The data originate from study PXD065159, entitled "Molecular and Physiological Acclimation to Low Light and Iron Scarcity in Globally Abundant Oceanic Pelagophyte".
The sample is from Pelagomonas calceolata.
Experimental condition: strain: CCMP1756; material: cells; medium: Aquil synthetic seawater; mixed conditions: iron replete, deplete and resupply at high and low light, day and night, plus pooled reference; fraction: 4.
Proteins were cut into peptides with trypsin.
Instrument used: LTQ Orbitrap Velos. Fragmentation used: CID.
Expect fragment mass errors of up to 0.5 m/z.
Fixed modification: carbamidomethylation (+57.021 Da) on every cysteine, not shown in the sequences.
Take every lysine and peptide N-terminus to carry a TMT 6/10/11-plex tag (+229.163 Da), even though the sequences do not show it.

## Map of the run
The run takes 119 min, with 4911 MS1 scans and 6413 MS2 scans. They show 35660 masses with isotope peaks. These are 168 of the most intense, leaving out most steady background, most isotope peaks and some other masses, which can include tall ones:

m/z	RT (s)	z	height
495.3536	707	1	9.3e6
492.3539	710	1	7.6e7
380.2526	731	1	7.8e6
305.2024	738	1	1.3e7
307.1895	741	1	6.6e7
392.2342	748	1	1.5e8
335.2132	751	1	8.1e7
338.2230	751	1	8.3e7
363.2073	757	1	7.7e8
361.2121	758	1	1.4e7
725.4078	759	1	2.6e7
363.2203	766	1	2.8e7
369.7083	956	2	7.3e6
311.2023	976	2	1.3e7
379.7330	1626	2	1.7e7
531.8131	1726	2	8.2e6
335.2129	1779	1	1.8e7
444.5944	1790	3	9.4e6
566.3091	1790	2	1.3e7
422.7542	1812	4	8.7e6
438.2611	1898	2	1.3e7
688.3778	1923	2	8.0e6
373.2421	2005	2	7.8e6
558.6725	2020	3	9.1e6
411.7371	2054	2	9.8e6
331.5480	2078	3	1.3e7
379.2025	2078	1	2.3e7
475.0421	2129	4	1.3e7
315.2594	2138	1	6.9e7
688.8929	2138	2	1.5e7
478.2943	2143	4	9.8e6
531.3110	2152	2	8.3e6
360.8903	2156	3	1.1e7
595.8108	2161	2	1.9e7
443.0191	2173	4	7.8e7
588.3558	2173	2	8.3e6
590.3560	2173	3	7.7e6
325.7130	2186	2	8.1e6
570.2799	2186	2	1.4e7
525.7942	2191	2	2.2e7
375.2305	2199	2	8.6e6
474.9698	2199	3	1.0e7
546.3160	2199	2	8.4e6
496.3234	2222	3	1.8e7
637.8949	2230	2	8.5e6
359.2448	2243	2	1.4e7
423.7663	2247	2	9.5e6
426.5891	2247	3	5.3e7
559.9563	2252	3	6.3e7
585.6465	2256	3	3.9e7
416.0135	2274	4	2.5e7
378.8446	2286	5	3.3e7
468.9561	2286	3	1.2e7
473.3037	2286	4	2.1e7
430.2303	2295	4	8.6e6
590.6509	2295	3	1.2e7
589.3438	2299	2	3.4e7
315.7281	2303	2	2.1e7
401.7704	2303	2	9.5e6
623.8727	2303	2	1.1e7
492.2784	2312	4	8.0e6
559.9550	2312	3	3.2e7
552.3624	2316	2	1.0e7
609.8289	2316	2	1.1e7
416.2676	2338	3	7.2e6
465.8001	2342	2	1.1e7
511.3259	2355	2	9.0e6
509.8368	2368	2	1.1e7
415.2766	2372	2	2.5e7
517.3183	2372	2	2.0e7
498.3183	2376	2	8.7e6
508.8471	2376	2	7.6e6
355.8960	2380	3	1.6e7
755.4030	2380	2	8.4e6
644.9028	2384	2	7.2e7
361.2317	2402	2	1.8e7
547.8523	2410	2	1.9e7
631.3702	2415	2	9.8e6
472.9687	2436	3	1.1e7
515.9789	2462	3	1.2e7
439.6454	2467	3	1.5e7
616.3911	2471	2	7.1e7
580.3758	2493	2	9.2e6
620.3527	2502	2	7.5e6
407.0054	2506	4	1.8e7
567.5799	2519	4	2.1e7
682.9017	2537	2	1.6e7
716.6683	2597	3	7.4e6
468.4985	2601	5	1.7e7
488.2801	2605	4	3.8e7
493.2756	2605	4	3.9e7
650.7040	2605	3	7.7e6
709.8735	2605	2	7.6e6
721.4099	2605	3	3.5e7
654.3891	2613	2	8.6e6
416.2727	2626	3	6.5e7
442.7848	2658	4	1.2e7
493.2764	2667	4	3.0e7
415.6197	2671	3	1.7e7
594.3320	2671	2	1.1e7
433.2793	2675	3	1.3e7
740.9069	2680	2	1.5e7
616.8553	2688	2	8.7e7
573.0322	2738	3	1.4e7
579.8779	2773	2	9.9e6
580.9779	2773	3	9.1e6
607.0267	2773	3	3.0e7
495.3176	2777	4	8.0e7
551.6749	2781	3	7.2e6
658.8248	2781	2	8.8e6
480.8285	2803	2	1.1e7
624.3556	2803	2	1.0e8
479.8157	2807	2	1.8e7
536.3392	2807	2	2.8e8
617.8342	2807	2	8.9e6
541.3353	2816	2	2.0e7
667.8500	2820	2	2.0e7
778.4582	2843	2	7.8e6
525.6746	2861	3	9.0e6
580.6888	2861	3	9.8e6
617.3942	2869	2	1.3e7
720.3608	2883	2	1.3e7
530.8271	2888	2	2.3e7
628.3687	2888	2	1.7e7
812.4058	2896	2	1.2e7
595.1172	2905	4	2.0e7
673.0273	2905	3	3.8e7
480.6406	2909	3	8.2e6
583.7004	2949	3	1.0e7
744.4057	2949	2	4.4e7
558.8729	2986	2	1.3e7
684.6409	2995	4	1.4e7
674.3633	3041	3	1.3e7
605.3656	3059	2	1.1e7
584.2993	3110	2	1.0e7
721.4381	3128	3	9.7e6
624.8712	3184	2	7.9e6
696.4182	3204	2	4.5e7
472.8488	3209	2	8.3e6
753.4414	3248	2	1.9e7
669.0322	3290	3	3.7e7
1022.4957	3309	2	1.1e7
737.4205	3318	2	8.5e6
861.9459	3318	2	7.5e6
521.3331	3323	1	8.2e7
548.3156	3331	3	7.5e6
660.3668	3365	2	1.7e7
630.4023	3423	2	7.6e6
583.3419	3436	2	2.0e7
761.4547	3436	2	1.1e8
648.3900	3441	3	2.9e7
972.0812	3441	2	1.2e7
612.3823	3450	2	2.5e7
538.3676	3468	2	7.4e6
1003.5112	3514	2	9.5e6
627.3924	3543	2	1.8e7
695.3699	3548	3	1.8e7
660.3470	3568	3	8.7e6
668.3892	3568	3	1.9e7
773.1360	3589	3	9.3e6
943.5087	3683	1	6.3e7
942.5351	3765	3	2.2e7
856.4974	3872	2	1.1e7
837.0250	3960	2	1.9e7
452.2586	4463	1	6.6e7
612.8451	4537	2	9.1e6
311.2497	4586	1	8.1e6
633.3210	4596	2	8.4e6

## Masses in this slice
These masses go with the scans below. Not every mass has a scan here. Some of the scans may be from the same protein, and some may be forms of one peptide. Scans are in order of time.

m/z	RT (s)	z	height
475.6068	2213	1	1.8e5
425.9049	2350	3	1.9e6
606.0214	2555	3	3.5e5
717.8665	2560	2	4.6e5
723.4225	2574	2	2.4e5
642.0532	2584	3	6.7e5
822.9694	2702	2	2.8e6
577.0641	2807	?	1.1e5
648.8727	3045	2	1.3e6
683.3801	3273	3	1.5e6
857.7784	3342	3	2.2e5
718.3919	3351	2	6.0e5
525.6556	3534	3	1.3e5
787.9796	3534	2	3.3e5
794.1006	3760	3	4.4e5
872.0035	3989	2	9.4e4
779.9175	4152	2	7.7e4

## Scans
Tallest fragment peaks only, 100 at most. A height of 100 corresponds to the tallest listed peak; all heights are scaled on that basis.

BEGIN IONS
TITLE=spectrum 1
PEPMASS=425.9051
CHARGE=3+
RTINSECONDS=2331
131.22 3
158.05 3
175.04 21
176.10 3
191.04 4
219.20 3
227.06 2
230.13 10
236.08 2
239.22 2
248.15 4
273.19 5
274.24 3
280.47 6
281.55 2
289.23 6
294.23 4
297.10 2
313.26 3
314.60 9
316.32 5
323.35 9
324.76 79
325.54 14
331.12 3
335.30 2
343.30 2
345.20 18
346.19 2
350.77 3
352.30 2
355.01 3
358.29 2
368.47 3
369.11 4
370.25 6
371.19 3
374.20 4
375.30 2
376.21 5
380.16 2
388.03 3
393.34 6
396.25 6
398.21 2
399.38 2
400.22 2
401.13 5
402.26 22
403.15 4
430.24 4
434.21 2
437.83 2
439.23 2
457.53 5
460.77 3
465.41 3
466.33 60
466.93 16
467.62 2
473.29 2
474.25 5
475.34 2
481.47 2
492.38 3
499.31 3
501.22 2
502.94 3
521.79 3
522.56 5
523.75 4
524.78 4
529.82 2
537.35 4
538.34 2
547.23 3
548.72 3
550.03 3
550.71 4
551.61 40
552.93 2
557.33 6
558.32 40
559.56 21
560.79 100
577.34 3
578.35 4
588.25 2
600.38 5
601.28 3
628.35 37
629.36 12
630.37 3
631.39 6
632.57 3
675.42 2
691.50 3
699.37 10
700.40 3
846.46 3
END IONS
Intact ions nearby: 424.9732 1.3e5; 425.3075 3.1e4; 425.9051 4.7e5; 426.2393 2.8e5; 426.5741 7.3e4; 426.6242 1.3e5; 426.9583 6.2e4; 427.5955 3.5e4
Fragment annotation: y1+ at 175.04; y3+ at 430.24; y4+ at 577.34; y5++ at 324.76; y8++ at 466.33; b1+ at 345.20; b2+ at 402.26; b3+ at 499.31; b4+ at 628.35; b4++ at 314.60; b5+ at 699.37; b6+ at 846.46; b8++ at 551.61; a2+ at 374.20; b2+ 13C at 403.15; b4+ 13C at 629.36; b5+ 13C at 700.40
Match: DGPEAFVRR, 98%
Protein: Uncharacterized protein (PCAL00307_LOCUS10648, A0A6S8U8E5)

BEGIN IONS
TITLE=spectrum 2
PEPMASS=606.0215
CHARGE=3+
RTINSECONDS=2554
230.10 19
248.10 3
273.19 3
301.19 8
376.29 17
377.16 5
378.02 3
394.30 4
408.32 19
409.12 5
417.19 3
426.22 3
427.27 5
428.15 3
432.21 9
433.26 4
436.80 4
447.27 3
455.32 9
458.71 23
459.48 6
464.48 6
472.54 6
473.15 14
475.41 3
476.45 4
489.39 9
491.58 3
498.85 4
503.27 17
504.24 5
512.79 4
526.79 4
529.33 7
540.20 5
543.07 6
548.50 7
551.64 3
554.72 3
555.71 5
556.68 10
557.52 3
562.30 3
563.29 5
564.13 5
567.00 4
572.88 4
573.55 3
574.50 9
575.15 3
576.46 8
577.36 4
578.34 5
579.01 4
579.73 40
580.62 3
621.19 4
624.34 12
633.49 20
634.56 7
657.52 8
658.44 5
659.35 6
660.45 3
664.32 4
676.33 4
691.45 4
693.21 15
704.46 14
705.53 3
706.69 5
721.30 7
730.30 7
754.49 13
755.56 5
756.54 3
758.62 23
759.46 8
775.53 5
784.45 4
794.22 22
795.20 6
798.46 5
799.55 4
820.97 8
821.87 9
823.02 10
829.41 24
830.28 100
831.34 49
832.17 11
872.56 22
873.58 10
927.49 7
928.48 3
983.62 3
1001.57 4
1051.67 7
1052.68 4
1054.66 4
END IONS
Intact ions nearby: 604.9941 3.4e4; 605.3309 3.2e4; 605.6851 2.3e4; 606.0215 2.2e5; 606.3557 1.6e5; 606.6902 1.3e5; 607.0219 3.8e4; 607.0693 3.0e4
Fragment annotation: y1+ at 376.29; y2+ at 489.39; y3+ at 576.46; y4+ at 633.49; y5+ at 704.46; y6+ at 775.53; y7+ at 872.56; y7++ at 436.80; y8+ at 1001.57; y9++ at 579.73; y12++ at 693.21; y13++ at 758.62; b1+ at 301.19; b2+ at 432.21; b3+ at 503.27; b5+ at 659.35; b6++ at 408.32; b7++ at 473.15; b9++ at 556.68; b6-NH3+ at 798.46; a1+ at 273.19; y1+ 13C at 377.16; b3+ 13C at 504.24; y3+ 13C at 577.36; y4+ 13C at 634.56; b5+ 13C at 660.45; y5+ 13C at 705.53; y7+ 13C at 873.58
Match: AMAVGREPAAGSLK, 99%
Protein: Calmodulin (PCAL00307_LOCUS17954, A0A7S4A3L2)

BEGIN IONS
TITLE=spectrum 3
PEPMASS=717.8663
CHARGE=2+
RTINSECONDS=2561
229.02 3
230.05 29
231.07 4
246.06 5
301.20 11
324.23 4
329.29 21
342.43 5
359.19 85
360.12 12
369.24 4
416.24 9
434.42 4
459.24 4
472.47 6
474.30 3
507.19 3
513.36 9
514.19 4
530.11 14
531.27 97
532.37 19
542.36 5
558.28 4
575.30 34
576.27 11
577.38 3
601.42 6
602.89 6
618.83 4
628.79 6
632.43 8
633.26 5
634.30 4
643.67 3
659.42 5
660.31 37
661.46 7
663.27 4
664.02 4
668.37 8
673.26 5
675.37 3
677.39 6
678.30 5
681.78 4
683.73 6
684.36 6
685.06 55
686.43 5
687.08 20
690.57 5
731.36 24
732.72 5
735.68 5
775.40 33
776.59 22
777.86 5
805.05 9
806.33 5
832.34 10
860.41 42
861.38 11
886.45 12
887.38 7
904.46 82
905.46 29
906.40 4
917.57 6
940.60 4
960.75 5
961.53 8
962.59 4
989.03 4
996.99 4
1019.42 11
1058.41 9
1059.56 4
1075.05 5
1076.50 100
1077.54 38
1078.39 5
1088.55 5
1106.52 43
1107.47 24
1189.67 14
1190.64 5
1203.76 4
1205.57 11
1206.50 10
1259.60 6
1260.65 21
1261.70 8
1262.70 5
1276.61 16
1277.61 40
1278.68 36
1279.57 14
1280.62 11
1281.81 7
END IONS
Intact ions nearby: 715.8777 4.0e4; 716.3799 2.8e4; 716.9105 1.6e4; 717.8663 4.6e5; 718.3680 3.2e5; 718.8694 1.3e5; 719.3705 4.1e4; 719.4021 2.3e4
Fragment annotation: y3+ at 359.19; y4+ at 474.30; y5+ at 575.30; y7+ at 775.40; y8+ at 904.46; y9+ at 1019.42; y10+ at 1106.52; b1+ at 329.29; b2+ at 416.24; b3+ at 531.27; b4+ at 660.31; b5+ at 731.36; b6+ at 860.41; b7+ at 961.53; b8+ at 1076.50; b9+ at 1189.67; b10+ at 1260.65; y5-NH3+ at 558.28; y6-H2O+ at 686.43; y8-H2O+ at 886.45; y10-H2O+ at 1088.55; b3-H2O+ at 513.36; b8-H2O+ at 1058.41; a1+ at 301.20; a4+ at 632.43; y3+ 13C at 360.12; b3-H2O+ 13C at 514.19; b3+ 13C at 532.37; y5+ 13C at 576.27; b4+ 13C at 661.46; y7+ 13C at 776.59; b6+ 13C at 861.38; y8+ 13C at 905.46; b7+ 13C at 962.59; b8-H2O+ 13C at 1059.56; b8+ 13C at 1077.54; y10+ 13C at 1107.47; b9+ 13C at 1190.64; b10+ 13C at 1261.70
Match: VSDEAETDLAR, 99%
Protein: Methyltransferase type 11 domain-containing protein (PECAL_2P29960, A0A8J2SDV6)

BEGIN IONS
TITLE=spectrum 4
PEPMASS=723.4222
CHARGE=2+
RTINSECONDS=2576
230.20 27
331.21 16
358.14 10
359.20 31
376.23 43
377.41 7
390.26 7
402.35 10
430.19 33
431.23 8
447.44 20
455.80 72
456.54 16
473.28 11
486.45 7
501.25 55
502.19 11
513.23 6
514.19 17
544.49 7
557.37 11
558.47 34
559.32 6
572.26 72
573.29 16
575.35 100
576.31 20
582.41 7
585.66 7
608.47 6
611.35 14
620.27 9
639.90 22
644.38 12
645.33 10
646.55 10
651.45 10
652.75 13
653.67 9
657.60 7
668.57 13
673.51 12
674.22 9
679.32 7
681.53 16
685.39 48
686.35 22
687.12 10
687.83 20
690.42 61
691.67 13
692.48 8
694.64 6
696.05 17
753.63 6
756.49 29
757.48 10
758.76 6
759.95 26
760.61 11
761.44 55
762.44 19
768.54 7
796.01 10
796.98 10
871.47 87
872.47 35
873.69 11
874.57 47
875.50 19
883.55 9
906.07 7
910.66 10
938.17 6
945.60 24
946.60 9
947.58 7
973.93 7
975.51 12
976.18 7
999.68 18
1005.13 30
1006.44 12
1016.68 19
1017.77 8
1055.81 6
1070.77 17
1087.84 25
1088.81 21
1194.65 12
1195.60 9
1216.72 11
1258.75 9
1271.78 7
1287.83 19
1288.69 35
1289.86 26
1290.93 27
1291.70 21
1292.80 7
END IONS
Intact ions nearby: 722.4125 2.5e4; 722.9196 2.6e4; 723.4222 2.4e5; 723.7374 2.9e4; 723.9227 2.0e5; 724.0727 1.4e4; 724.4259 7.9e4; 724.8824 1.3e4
Fragment annotation: y1+ at 376.23; y2+ at 447.44; y3+ at 575.35; y4+ at 690.42; y5+ at 761.44; y6+ at 874.57; y7+ at 945.60; y8+ at 1016.68; b1+ at 359.20; b2+ at 430.19; b3+ at 501.25; b4+ at 572.26; b5+ at 685.39; b6+ at 756.49; b7+ at 871.47; y3-H2O+ at 557.37; a1+ at 331.21; a2+ at 402.35; a3+ at 473.28; y1+ 13C at 377.41; b2+ 13C at 431.23; b3+ 13C at 502.19; b4+ 13C at 573.29; y3+ 13C at 576.31; b5+ 13C at 686.35; b6+ 13C at 757.48; y5+ 13C at 762.44; b7+ 13C at 872.47; y6+ 13C at 875.50; y7+ 13C at 946.60; y8+ 13C at 1017.77
Match: EAAALADQAK, 99%
Protein: Uncharacterized protein (PECAL_4P11630, A0A8J2X0R4)

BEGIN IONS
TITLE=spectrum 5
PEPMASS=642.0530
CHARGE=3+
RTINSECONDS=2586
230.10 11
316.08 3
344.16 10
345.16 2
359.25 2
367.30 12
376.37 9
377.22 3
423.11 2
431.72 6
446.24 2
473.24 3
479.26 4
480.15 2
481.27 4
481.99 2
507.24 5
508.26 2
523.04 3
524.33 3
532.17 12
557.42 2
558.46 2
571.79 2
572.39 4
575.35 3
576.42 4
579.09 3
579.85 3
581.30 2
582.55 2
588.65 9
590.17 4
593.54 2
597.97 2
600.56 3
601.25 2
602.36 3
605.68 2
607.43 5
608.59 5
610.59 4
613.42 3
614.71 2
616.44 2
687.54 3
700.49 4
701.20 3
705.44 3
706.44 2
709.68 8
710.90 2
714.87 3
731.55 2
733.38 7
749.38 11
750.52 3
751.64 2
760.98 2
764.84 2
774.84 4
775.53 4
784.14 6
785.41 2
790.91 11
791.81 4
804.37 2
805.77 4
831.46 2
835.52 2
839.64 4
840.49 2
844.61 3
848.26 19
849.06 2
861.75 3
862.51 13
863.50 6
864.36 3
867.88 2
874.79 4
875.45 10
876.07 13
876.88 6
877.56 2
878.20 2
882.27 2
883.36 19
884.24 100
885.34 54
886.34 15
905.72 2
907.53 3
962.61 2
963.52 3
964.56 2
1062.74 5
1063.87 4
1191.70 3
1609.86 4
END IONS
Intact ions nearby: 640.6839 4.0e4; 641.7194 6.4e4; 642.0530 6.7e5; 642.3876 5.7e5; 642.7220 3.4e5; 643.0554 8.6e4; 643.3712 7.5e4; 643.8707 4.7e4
Fragment annotation: y1+ at 376.37; y2++ at 367.30; y6++ at 588.65; y8++ at 709.68; y9++ at 790.91; b1+ at 344.16; b2+ at 507.24; b4+ at 749.38; b6+ at 963.52; b8+ at 1191.70; a2+ at 479.26; a3+ at 607.43; y5++ or b7++ at 532.17; y3+ or b5+ at 862.51; y1+ 13C at 377.22; b4+ 13C at 750.52; b6+ 13C at 964.56
Match: NYQNITVEKK, 99%
Protein: Uncharacterized protein (PECAL_1P01470, A0A8J2SAK9)

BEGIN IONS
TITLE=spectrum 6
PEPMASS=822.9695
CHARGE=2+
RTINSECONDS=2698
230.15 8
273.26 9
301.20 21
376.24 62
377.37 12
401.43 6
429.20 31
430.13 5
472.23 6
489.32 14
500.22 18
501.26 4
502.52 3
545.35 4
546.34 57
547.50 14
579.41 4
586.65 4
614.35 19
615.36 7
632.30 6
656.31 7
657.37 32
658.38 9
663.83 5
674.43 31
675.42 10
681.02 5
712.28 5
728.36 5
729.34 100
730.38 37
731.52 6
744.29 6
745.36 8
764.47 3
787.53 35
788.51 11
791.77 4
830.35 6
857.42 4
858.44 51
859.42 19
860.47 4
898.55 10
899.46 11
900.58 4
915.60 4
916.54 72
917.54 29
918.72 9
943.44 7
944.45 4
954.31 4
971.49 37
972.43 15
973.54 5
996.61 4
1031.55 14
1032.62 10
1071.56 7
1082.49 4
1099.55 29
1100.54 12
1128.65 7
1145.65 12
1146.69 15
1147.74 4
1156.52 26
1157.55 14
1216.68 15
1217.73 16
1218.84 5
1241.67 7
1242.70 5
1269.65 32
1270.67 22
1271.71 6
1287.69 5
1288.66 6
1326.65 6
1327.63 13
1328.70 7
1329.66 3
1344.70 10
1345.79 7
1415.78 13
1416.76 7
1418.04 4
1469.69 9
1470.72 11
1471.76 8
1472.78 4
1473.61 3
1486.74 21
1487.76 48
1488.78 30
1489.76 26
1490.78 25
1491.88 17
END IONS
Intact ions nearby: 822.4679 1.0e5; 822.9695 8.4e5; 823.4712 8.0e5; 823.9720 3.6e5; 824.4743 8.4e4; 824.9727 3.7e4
Fragment annotation: y1+ at 376.24; y2+ at 489.32; y3+ at 546.34; y4+ at 674.43; y5+ at 787.53; y6+ at 916.54; y7+ at 1031.55; y8+ at 1145.65; y9+ at 1216.68; y10+ at 1344.70; b1+ at 301.20; b2+ at 429.20; b3+ at 500.22; b4+ at 614.35; b5+ at 729.34; b6+ at 858.44; b7+ at 971.49; b8+ at 1099.55; b9+ at 1156.52; b10+ at 1269.65; y4-NH3+ at 657.37; y6-H2O+ at 898.55; y6-NH3+ at 899.46; y10-H2O+ at 1326.65; y10-NH3+ at 1327.63; b5-NH3+ at 712.28; b8-NH3+ at 1082.49; a1+ at 273.26; a8+ at 1071.56; a10+ at 1241.67; y1+ 13C at 377.37; b2+ 13C at 430.13; b3+ 13C at 501.26; y3+ 13C at 547.50; b4+ 13C at 615.36; y4-NH3+ 13C at 658.38; y4+ 13C at 675.42; b5+ 13C at 730.38; y5+ 13C at 788.51; b6+ 13C at 859.42; y6-NH3+ 13C at 900.58; y6+ 13C at 917.54; b7+ 13C at 972.43; y7+ 13C at 1032.62; b8+ 13C at 1100.54; b9+ 13C at 1157.55; b10+ 13C at 1270.67; y10-NH3+ 13C at 1328.70; y10+ 13C at 1345.79
Match: AQANDEIQGIK, 99%
Protein: Small ribosomal subunit protein uS3c (PCAL00307_LOCUS2754, A0A7S4E360)

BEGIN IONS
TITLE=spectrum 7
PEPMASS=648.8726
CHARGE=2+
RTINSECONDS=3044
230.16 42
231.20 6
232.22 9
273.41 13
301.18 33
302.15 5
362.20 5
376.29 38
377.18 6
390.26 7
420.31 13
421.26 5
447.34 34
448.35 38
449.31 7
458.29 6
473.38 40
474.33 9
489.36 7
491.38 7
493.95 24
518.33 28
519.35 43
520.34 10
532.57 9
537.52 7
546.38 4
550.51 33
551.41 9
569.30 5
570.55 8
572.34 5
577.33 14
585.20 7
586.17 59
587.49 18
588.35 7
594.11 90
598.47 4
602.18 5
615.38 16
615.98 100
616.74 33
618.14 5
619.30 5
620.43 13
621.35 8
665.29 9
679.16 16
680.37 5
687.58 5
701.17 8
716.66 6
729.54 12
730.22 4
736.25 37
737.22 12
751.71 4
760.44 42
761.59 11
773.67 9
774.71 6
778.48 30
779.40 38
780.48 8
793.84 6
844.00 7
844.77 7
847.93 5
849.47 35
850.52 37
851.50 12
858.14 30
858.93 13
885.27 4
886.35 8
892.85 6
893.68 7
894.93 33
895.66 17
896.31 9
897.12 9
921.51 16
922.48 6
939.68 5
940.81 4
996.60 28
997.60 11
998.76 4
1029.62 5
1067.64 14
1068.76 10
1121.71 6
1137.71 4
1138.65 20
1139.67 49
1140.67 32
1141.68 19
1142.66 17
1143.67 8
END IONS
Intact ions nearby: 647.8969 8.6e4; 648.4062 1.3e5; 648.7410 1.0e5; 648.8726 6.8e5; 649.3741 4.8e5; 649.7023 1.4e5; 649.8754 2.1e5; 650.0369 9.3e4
Fragment annotation: y1+ at 376.29; y2+ at 447.34; y3+ at 518.33; y5+ at 778.48; y6+ at 849.47; y7+ at 996.60; b1+ at 301.18; b2+ at 448.35; b3+ at 519.35; b5+ at 779.40; b6+ at 850.52; b7+ at 921.51; a2+ at 420.31; a3+ at 491.38; a4+ at 620.43; y1+ 13C at 377.18; b2+ 13C at 449.31; b3+ 13C at 520.34; b5+ 13C at 780.48; b6+ 13C at 851.50; b7+ 13C at 922.48; y7+ 13C at 997.60
Match: AFAEMAAK, 75%; or none of these, 25%
Protein: Gfo/Idh/MocA-like oxidoreductase N-terminal domain-containing protein (PCAL00307_LOCUS3702, A0A7S3ZMT5), if the peptide is right

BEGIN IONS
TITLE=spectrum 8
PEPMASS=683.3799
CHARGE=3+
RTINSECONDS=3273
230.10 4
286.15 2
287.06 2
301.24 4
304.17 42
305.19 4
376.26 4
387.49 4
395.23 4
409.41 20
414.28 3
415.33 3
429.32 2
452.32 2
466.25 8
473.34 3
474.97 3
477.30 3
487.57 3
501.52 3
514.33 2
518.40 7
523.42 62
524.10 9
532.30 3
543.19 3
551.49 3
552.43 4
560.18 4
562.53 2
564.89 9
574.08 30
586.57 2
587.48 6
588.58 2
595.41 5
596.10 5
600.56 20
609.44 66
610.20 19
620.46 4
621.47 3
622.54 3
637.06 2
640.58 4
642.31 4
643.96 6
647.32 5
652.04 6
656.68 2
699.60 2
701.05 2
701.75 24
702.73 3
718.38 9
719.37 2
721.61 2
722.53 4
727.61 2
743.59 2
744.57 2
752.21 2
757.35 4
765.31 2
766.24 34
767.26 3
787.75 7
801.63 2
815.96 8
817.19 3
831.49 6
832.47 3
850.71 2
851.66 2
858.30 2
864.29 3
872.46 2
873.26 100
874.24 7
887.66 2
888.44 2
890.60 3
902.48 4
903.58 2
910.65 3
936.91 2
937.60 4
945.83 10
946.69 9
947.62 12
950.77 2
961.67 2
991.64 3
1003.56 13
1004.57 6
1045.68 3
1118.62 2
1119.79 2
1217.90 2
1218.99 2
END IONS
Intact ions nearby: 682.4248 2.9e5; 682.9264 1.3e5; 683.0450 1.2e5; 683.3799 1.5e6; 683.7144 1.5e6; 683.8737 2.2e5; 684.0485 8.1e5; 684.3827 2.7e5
Fragment annotation: y2+ at 304.17; y4+ at 518.40; y5+ at 647.32; y6+ at 718.38; y7+ at 831.49; y8+ at 902.48; y9+ at 1003.56; y10+ at 1118.62; b1+ at 587.48; b3++ at 409.41; b5+ at 1045.68; b5++ at 523.42; b6++ at 574.08; b7++ at 609.44; b9++ at 701.75; b10++ at 766.24; b12++ at 873.26; b13++ at 937.60; b6-H2O++ at 564.89; b7-H2O++ at 600.56; b1+ 13C at 588.58; y6+ 13C at 719.37; y7+ 13C at 832.47; y8+ 13C at 903.58; y9+ 13C at 1004.57
Match: KTEIDTAIAEVDER, 99%
Protein: Uncharacterized protein (PECAL_4P11630, A0A8J2X0R4)

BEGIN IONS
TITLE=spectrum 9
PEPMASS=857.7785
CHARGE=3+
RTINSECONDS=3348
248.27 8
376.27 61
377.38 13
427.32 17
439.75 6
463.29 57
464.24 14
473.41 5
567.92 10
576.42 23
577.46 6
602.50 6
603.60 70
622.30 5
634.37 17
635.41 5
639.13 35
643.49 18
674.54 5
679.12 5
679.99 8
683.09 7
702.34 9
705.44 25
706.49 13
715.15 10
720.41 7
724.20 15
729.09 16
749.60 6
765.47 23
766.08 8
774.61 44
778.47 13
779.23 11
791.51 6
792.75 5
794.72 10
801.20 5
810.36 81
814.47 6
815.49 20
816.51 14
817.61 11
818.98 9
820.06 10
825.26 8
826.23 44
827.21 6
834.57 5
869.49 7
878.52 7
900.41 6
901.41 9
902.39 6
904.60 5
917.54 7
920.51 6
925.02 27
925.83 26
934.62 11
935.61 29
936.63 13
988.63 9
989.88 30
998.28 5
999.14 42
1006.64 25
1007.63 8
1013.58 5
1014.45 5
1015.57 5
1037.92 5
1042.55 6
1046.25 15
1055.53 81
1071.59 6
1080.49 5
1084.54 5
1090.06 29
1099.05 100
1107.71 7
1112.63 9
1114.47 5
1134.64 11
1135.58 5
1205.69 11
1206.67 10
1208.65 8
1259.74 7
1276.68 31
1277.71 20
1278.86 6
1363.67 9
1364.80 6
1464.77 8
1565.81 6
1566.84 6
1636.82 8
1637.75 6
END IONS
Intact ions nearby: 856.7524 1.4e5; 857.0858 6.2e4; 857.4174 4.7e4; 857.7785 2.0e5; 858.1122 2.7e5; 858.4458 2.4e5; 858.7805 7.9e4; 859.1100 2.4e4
Fragment annotation: y1+ at 376.27; y2+ at 463.29; y3+ at 576.42; y4+ at 705.44; y5+ at 834.57; y6+ at 935.61; y7+ at 1006.64; y8+ at 1107.71; y9+ at 1208.65; b4+ at 634.37; b6+ at 878.52; b8+ at 1134.64; b8++ at 567.92; b9+ at 1205.69; b9++ at 603.60; b10+ at 1276.68; b10++ at 639.13; b11+ at 1363.67; b12+ at 1464.77; b14+ at 1636.82; b14++ at 818.98; b15++ at 869.49; y6-H2O+ at 917.54; b16-H2O++ at 925.02; b13-H2O++ or y13-H2O++ at 774.61; y7-H2O+ or b7-H2O+ at 988.63; b18-H2O++ or y18-NH3++ at 1046.25; y1+ 13C at 377.38; y3+ 13C at 577.46; b4+ 13C at 635.41; y4+ 13C at 706.49; y6+ 13C at 936.63; y7+ 13C at 1007.63; b8+ 13C at 1135.58; b9+ 13C at 1206.67; b10+ 13C at 1277.71; b11+ 13C at 1364.80; b14+ 13C at 1637.75
Match: FSAVDEQQAASTTATEELSK, 99%
Protein: Uncharacterized protein (PECAL_4P11630, A0A8J2X0R4)

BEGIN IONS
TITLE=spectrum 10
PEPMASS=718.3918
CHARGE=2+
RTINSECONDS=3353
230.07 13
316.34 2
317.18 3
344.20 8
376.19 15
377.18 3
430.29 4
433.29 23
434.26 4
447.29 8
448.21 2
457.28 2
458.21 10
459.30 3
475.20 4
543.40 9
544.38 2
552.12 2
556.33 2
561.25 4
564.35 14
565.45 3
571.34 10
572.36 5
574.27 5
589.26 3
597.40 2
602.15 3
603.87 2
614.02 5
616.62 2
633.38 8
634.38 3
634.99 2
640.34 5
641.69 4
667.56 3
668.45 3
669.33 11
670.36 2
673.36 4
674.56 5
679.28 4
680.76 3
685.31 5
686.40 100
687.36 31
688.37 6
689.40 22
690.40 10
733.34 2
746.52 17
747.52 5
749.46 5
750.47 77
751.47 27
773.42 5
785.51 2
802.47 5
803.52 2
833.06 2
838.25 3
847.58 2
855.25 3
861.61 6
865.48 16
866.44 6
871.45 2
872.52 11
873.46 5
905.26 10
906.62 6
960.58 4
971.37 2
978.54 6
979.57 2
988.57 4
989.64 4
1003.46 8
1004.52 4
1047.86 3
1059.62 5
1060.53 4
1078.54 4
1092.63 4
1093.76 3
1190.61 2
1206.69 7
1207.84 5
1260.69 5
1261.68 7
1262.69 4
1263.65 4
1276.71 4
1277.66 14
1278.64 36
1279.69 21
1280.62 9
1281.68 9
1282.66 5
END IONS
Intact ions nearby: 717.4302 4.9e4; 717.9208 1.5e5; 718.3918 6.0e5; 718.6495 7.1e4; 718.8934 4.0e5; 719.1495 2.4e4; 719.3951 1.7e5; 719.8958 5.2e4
Fragment annotation: y1+ at 376.19; y2+ at 433.29; y3+ at 564.35; y4+ at 750.47; y5+ at 865.48; y6+ at 978.54; y7+ at 1092.63; b1+ at 344.20; b2+ at 458.21; b3+ at 571.34; b4+ at 686.40; b5+ at 872.52; b6+ at 1003.46; b7+ at 1060.53; y6-H2O+ at 960.58; b4-H2O+ at 668.45; b4-NH3+ at 669.33; a2+ at 430.29; a3+ at 543.40; y1+ 13C at 377.18; y2+ 13C at 434.26; b2+ 13C at 459.30; y3+ 13C at 565.45; b3+ 13C at 572.36; b4-NH3+ 13C at 670.36; b4+ 13C at 687.36; y4+ 13C at 751.47; y5+ 13C at 866.44; b5+ 13C at 873.46; y6+ 13C at 979.57; b6+ 13C at 1004.52; y7+ 13C at 1093.76
Match: NNLDWMGK, 99%
Protein: 26S proteasome regulatory subunit RPN2 C-terminal domain-containing protein (PECAL_6P09970, A0A8J2X3T0)

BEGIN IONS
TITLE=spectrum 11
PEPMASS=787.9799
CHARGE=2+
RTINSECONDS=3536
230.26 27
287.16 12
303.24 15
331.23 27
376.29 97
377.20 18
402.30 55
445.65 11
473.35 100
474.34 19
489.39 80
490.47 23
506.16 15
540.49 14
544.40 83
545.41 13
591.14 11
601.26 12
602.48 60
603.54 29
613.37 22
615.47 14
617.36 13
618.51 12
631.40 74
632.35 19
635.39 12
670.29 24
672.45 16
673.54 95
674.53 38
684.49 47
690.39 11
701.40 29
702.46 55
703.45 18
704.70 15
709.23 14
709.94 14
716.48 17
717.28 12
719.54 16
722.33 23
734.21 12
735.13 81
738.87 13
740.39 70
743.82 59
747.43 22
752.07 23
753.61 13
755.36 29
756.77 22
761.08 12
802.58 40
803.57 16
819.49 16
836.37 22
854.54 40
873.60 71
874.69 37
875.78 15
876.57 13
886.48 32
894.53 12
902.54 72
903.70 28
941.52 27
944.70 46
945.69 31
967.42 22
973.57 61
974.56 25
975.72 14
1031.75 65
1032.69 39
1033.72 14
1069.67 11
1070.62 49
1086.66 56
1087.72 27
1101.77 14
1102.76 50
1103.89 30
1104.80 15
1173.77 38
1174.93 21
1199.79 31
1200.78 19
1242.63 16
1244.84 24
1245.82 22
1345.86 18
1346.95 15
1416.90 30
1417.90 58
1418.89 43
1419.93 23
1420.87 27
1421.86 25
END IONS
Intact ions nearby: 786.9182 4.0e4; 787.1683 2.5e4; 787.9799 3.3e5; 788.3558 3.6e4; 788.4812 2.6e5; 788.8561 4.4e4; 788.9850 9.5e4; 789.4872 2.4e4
Fragment annotation: y1+ at 376.29; y2+ at 489.39; y3+ at 602.48; y4+ at 673.54; y5+ at 802.58; y6+ at 873.60; y7+ at 944.70; y8+ at 1031.75; y9+ at 1102.76; y10+ at 1173.77; y11+ at 1244.84; b1+ at 331.23; b2+ at 402.30; b3+ at 473.35; b4+ at 544.40; b5+ at 631.40; b6+ at 702.46; b8+ at 902.54; b9+ at 973.57; b10+ at 1086.66; b11+ at 1199.79; b5-H2O+ at 613.37; b6-H2O+ at 684.49; a1+ at 303.24; y1+ 13C at 377.20; b3+ 13C at 474.34; y2+ 13C at 490.47; b4+ 13C at 545.41; y3+ 13C at 603.54; b5+ 13C at 632.35; y4+ 13C at 674.53; b6+ 13C at 703.45; y5+ 13C at 803.57; y6+ 13C at 874.69; b8+ 13C at 903.70; y7+ 13C at 945.69; b9+ 13C at 974.56; y8+ 13C at 1032.69; b10+ 13C at 1087.72; y9+ 13C at 1103.89; y10+ 13C at 1174.93; b11+ 13C at 1200.78; y11+ 13C at 1245.82
Match: TAAASAAEALLK, 99%
Protein: Uncharacterized protein (PECAL_4P11630, A0A8J2X0R4)

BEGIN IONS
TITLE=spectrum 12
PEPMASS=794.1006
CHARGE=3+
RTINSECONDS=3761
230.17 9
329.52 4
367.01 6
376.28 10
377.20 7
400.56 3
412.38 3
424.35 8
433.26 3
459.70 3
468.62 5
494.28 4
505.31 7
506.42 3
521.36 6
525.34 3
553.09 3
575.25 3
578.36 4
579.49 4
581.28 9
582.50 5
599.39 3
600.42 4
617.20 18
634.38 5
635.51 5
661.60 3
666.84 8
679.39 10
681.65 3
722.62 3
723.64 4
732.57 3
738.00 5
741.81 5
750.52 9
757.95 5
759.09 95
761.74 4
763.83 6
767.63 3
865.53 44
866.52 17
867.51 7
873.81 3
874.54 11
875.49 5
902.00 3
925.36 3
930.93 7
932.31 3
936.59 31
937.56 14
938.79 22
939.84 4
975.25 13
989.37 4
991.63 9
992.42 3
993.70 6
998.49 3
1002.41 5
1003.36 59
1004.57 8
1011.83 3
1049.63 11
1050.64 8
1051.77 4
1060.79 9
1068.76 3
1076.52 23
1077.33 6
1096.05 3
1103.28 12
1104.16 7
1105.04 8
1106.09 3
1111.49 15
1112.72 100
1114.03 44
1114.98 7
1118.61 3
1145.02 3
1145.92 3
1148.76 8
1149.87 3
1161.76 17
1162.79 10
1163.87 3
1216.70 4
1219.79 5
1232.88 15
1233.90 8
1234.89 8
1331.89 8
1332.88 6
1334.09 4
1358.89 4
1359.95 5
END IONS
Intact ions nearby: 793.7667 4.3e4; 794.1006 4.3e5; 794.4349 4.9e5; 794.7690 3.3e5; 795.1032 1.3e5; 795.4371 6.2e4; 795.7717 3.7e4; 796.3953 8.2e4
Fragment annotation: y3+ at 376.28; y4+ at 505.31; y5+ at 634.38; y6+ at 991.63; y8+ at 1161.76; y9+ at 1232.88; y9++ at 617.20; y10+ at 1331.89; y10++ at 666.84; b3+ at 521.36; b4+ at 578.36; b5+ at 679.39; b6+ at 750.52; b7+ at 865.53; b8+ at 936.59; b9+ at 1049.63; b9++ at 525.34; b10+ at 1148.76; b11+ at 1219.79; b15++ at 938.79; b16++ at 1003.36; y4+ 13C at 506.42; b7+ 13C at 866.52; b8+ 13C at 937.56; b9+ 13C at 1050.64; b10+ 13C at 1149.87; y8+ 13C at 1162.79; y9+ 13C at 1233.90; y10+ 13C at 1332.88
Match: FGSGTADAIVAGLKEENSR, 99%
Protein: 26S proteasome regulatory subunit RPN2 C-terminal domain-containing protein (PECAL_6P09970, A0A8J2X3T0)

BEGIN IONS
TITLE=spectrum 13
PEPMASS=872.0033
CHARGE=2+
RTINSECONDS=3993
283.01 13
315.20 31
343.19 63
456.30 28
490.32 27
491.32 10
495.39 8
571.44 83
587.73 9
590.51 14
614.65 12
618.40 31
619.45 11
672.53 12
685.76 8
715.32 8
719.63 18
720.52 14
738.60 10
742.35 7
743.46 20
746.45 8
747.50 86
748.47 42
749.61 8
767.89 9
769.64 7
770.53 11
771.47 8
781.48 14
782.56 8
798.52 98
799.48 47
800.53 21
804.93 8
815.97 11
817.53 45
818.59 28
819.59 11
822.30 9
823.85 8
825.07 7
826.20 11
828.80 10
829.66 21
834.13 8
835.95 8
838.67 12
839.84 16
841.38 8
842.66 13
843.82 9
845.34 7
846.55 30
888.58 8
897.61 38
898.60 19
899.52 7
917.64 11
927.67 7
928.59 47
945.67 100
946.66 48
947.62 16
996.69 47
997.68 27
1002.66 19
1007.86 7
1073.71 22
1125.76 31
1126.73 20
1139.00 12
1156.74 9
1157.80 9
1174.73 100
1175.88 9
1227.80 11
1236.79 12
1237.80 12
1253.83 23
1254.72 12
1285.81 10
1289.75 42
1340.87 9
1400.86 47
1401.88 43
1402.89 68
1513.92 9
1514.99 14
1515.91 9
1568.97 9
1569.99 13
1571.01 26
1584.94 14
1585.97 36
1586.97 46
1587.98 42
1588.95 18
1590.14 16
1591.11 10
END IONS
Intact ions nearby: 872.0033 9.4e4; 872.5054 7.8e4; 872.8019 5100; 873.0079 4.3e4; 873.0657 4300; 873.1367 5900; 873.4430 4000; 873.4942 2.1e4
Fragment annotation: y7+ at 798.52; y8+ at 897.61; y9+ at 996.69; y10+ at 1125.76; y11+ at 1253.83; y12+ at 1400.86; b1+ at 343.19; b2+ at 490.32; b3+ at 618.40; b4+ at 747.50; b5+ at 846.55; b6+ at 945.67; b8+ at 1156.74; b9+ at 1227.80; b10+ at 1340.87; b12+ at 1568.97; y7-NH3+ at 781.48; b6-H2O+ at 927.67; b6-NH3+ at 928.59; a1+ at 315.20; a3+ at 590.51; a6+ at 917.64; b2+ 13C at 491.32; b3+ 13C at 619.45; b4+ 13C at 748.47; y7-NH3+ 13C at 782.56; y7+ 13C at 799.48; y8+ 13C at 898.60; b6+ 13C at 946.66; y9+ 13C at 997.68; y10+ 13C at 1126.73; y11+ 13C at 1254.72; y12+ 13C at 1401.88
Match: LFQEVVPNALVER, 99%
Protein: EGF-like domain-containing protein (PECAL_5P17310, A0A8J2SUE6)

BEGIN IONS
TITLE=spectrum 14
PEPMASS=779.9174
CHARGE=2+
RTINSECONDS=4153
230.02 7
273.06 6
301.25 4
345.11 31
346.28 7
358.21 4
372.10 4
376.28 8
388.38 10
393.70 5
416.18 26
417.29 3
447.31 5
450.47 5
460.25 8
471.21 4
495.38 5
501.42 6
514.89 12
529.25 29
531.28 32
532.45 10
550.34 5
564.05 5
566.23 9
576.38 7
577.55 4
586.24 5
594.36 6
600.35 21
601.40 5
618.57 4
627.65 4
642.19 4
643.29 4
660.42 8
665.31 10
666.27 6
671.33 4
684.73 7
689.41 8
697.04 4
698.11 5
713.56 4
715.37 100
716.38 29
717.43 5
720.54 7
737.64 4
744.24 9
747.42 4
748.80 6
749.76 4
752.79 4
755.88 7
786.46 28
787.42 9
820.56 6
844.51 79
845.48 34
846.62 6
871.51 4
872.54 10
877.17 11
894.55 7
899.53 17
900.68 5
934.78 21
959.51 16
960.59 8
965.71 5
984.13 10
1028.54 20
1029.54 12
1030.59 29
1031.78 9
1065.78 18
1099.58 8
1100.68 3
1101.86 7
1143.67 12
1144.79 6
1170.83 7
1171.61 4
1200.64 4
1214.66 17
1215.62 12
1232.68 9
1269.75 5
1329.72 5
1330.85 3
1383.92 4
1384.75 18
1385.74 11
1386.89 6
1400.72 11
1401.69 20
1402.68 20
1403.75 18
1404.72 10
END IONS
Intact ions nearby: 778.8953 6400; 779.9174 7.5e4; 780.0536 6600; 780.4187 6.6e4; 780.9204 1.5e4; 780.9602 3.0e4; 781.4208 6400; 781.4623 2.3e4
Fragment annotation: y4+ at 460.25; y5+ at 531.28; y6+ at 660.42; y8+ at 844.51; y9+ at 959.51; y10+ at 1030.59; y11+ at 1143.67; y12+ at 1214.66; b1+ at 345.11; b2+ at 416.18; b3+ at 529.25; b4+ at 600.35; b5+ at 715.37; b6+ at 786.46; b7+ at 899.53; b8+ at 1028.54; b9+ at 1099.58; b11+ at 1269.75; b12+ at 1384.75; y2-NH3+ at 273.06; y6-NH3+ at 643.29; a2+ at 388.38; a3+ at 501.42; a7+ at 871.51; b2+ 13C at 417.29; y5+ 13C at 532.45; b4+ 13C at 601.40; b5+ 13C at 716.38; b6+ 13C at 787.42; y8+ 13C at 845.48; b7+ 13C at 900.68; y9+ 13C at 960.59; b8+ 13C at 1029.54; y10+ 13C at 1031.78; b9+ 13C at 1100.68; y11+ 13C at 1144.79; y12+ 13C at 1215.62; b12+ 13C at 1385.74
Match: DALADALEAAVDR, 99%
Protein: PH domain-containing protein (PCAL00307_LOCUS5487, A0A7S3ZQ76)

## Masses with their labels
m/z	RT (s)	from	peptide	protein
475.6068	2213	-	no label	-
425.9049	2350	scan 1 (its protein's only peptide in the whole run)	DGPEAFVRR	Uncharacterized protein (A0A6S8U8E5) (rests on one peptide)
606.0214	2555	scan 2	AMAVGREPAAGSLK	Calmodulin (A0A7S4A3L2)
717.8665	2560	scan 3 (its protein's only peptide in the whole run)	VSDEAETDLAR	Methyltransferase type 11 domain-containing protein (A0A8J2SDV6) (rests on one peptide)
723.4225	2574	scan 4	EAAALADQAK	Uncharacterized protein (A0A8J2X0R4)
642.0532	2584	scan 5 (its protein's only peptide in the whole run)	NYQNITVEKK	Uncharacterized protein (A0A8J2SAK9) (rests on one peptide)
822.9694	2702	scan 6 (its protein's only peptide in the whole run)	AQANDEIQGIK	Small ribosomal subunit protein uS3c (A0A7S4E360) (rests on one peptide)
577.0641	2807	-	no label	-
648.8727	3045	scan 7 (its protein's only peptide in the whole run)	AFAEMAAK (uncertain)	Gfo/Idh/MocA-like oxidoreductase N-terminal domain-containing protein (A0A7S3ZMT5), if the peptide is right (rests on one peptide)
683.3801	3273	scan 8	KTEIDTAIAEVDER	Uncharacterized protein (A0A8J2X0R4)
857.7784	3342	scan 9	FSAVDEQQAASTTATEELSK	Uncharacterized protein (A0A8J2X0R4)
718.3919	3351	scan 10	NNLDWMGK	26S proteasome regulatory subunit RPN2 C-terminal domain-containing protein (A0A8J2X3T0)
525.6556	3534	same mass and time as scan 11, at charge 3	TAAASAAEALLK	Uncharacterized protein (A0A8J2X0R4)
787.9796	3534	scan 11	TAAASAAEALLK	Uncharacterized protein (A0A8J2X0R4)
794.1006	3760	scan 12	FGSGTADAIVAGLKEENSR	26S proteasome regulatory subunit RPN2 C-terminal domain-containing protein (A0A8J2X3T0)
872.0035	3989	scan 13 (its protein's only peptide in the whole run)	LFQEVVPNALVER	EGF-like domain-containing protein (A0A8J2SUE6) (rests on one peptide)
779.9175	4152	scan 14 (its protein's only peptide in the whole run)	DALADALEAAVDR	PH domain-containing protein (A0A7S3ZQ76) (rests on one peptide)

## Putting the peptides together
- Scans 4, 8, 9 and 11: 4 peptides of Uncharacterized protein (PECAL_4P11630, A0A8J2X0R4). These scans cover residues 365-378, 522-541, 608-617 and 783-794 of its 1179 residues.
- Scans 10 and 12: 2 peptides of 26S proteasome regulatory subunit RPN2 C-terminal domain-containing protein (PECAL_6P09970, A0A8J2X3T0). These scans cover residues 15-33 and 373-380 of its 961 residues.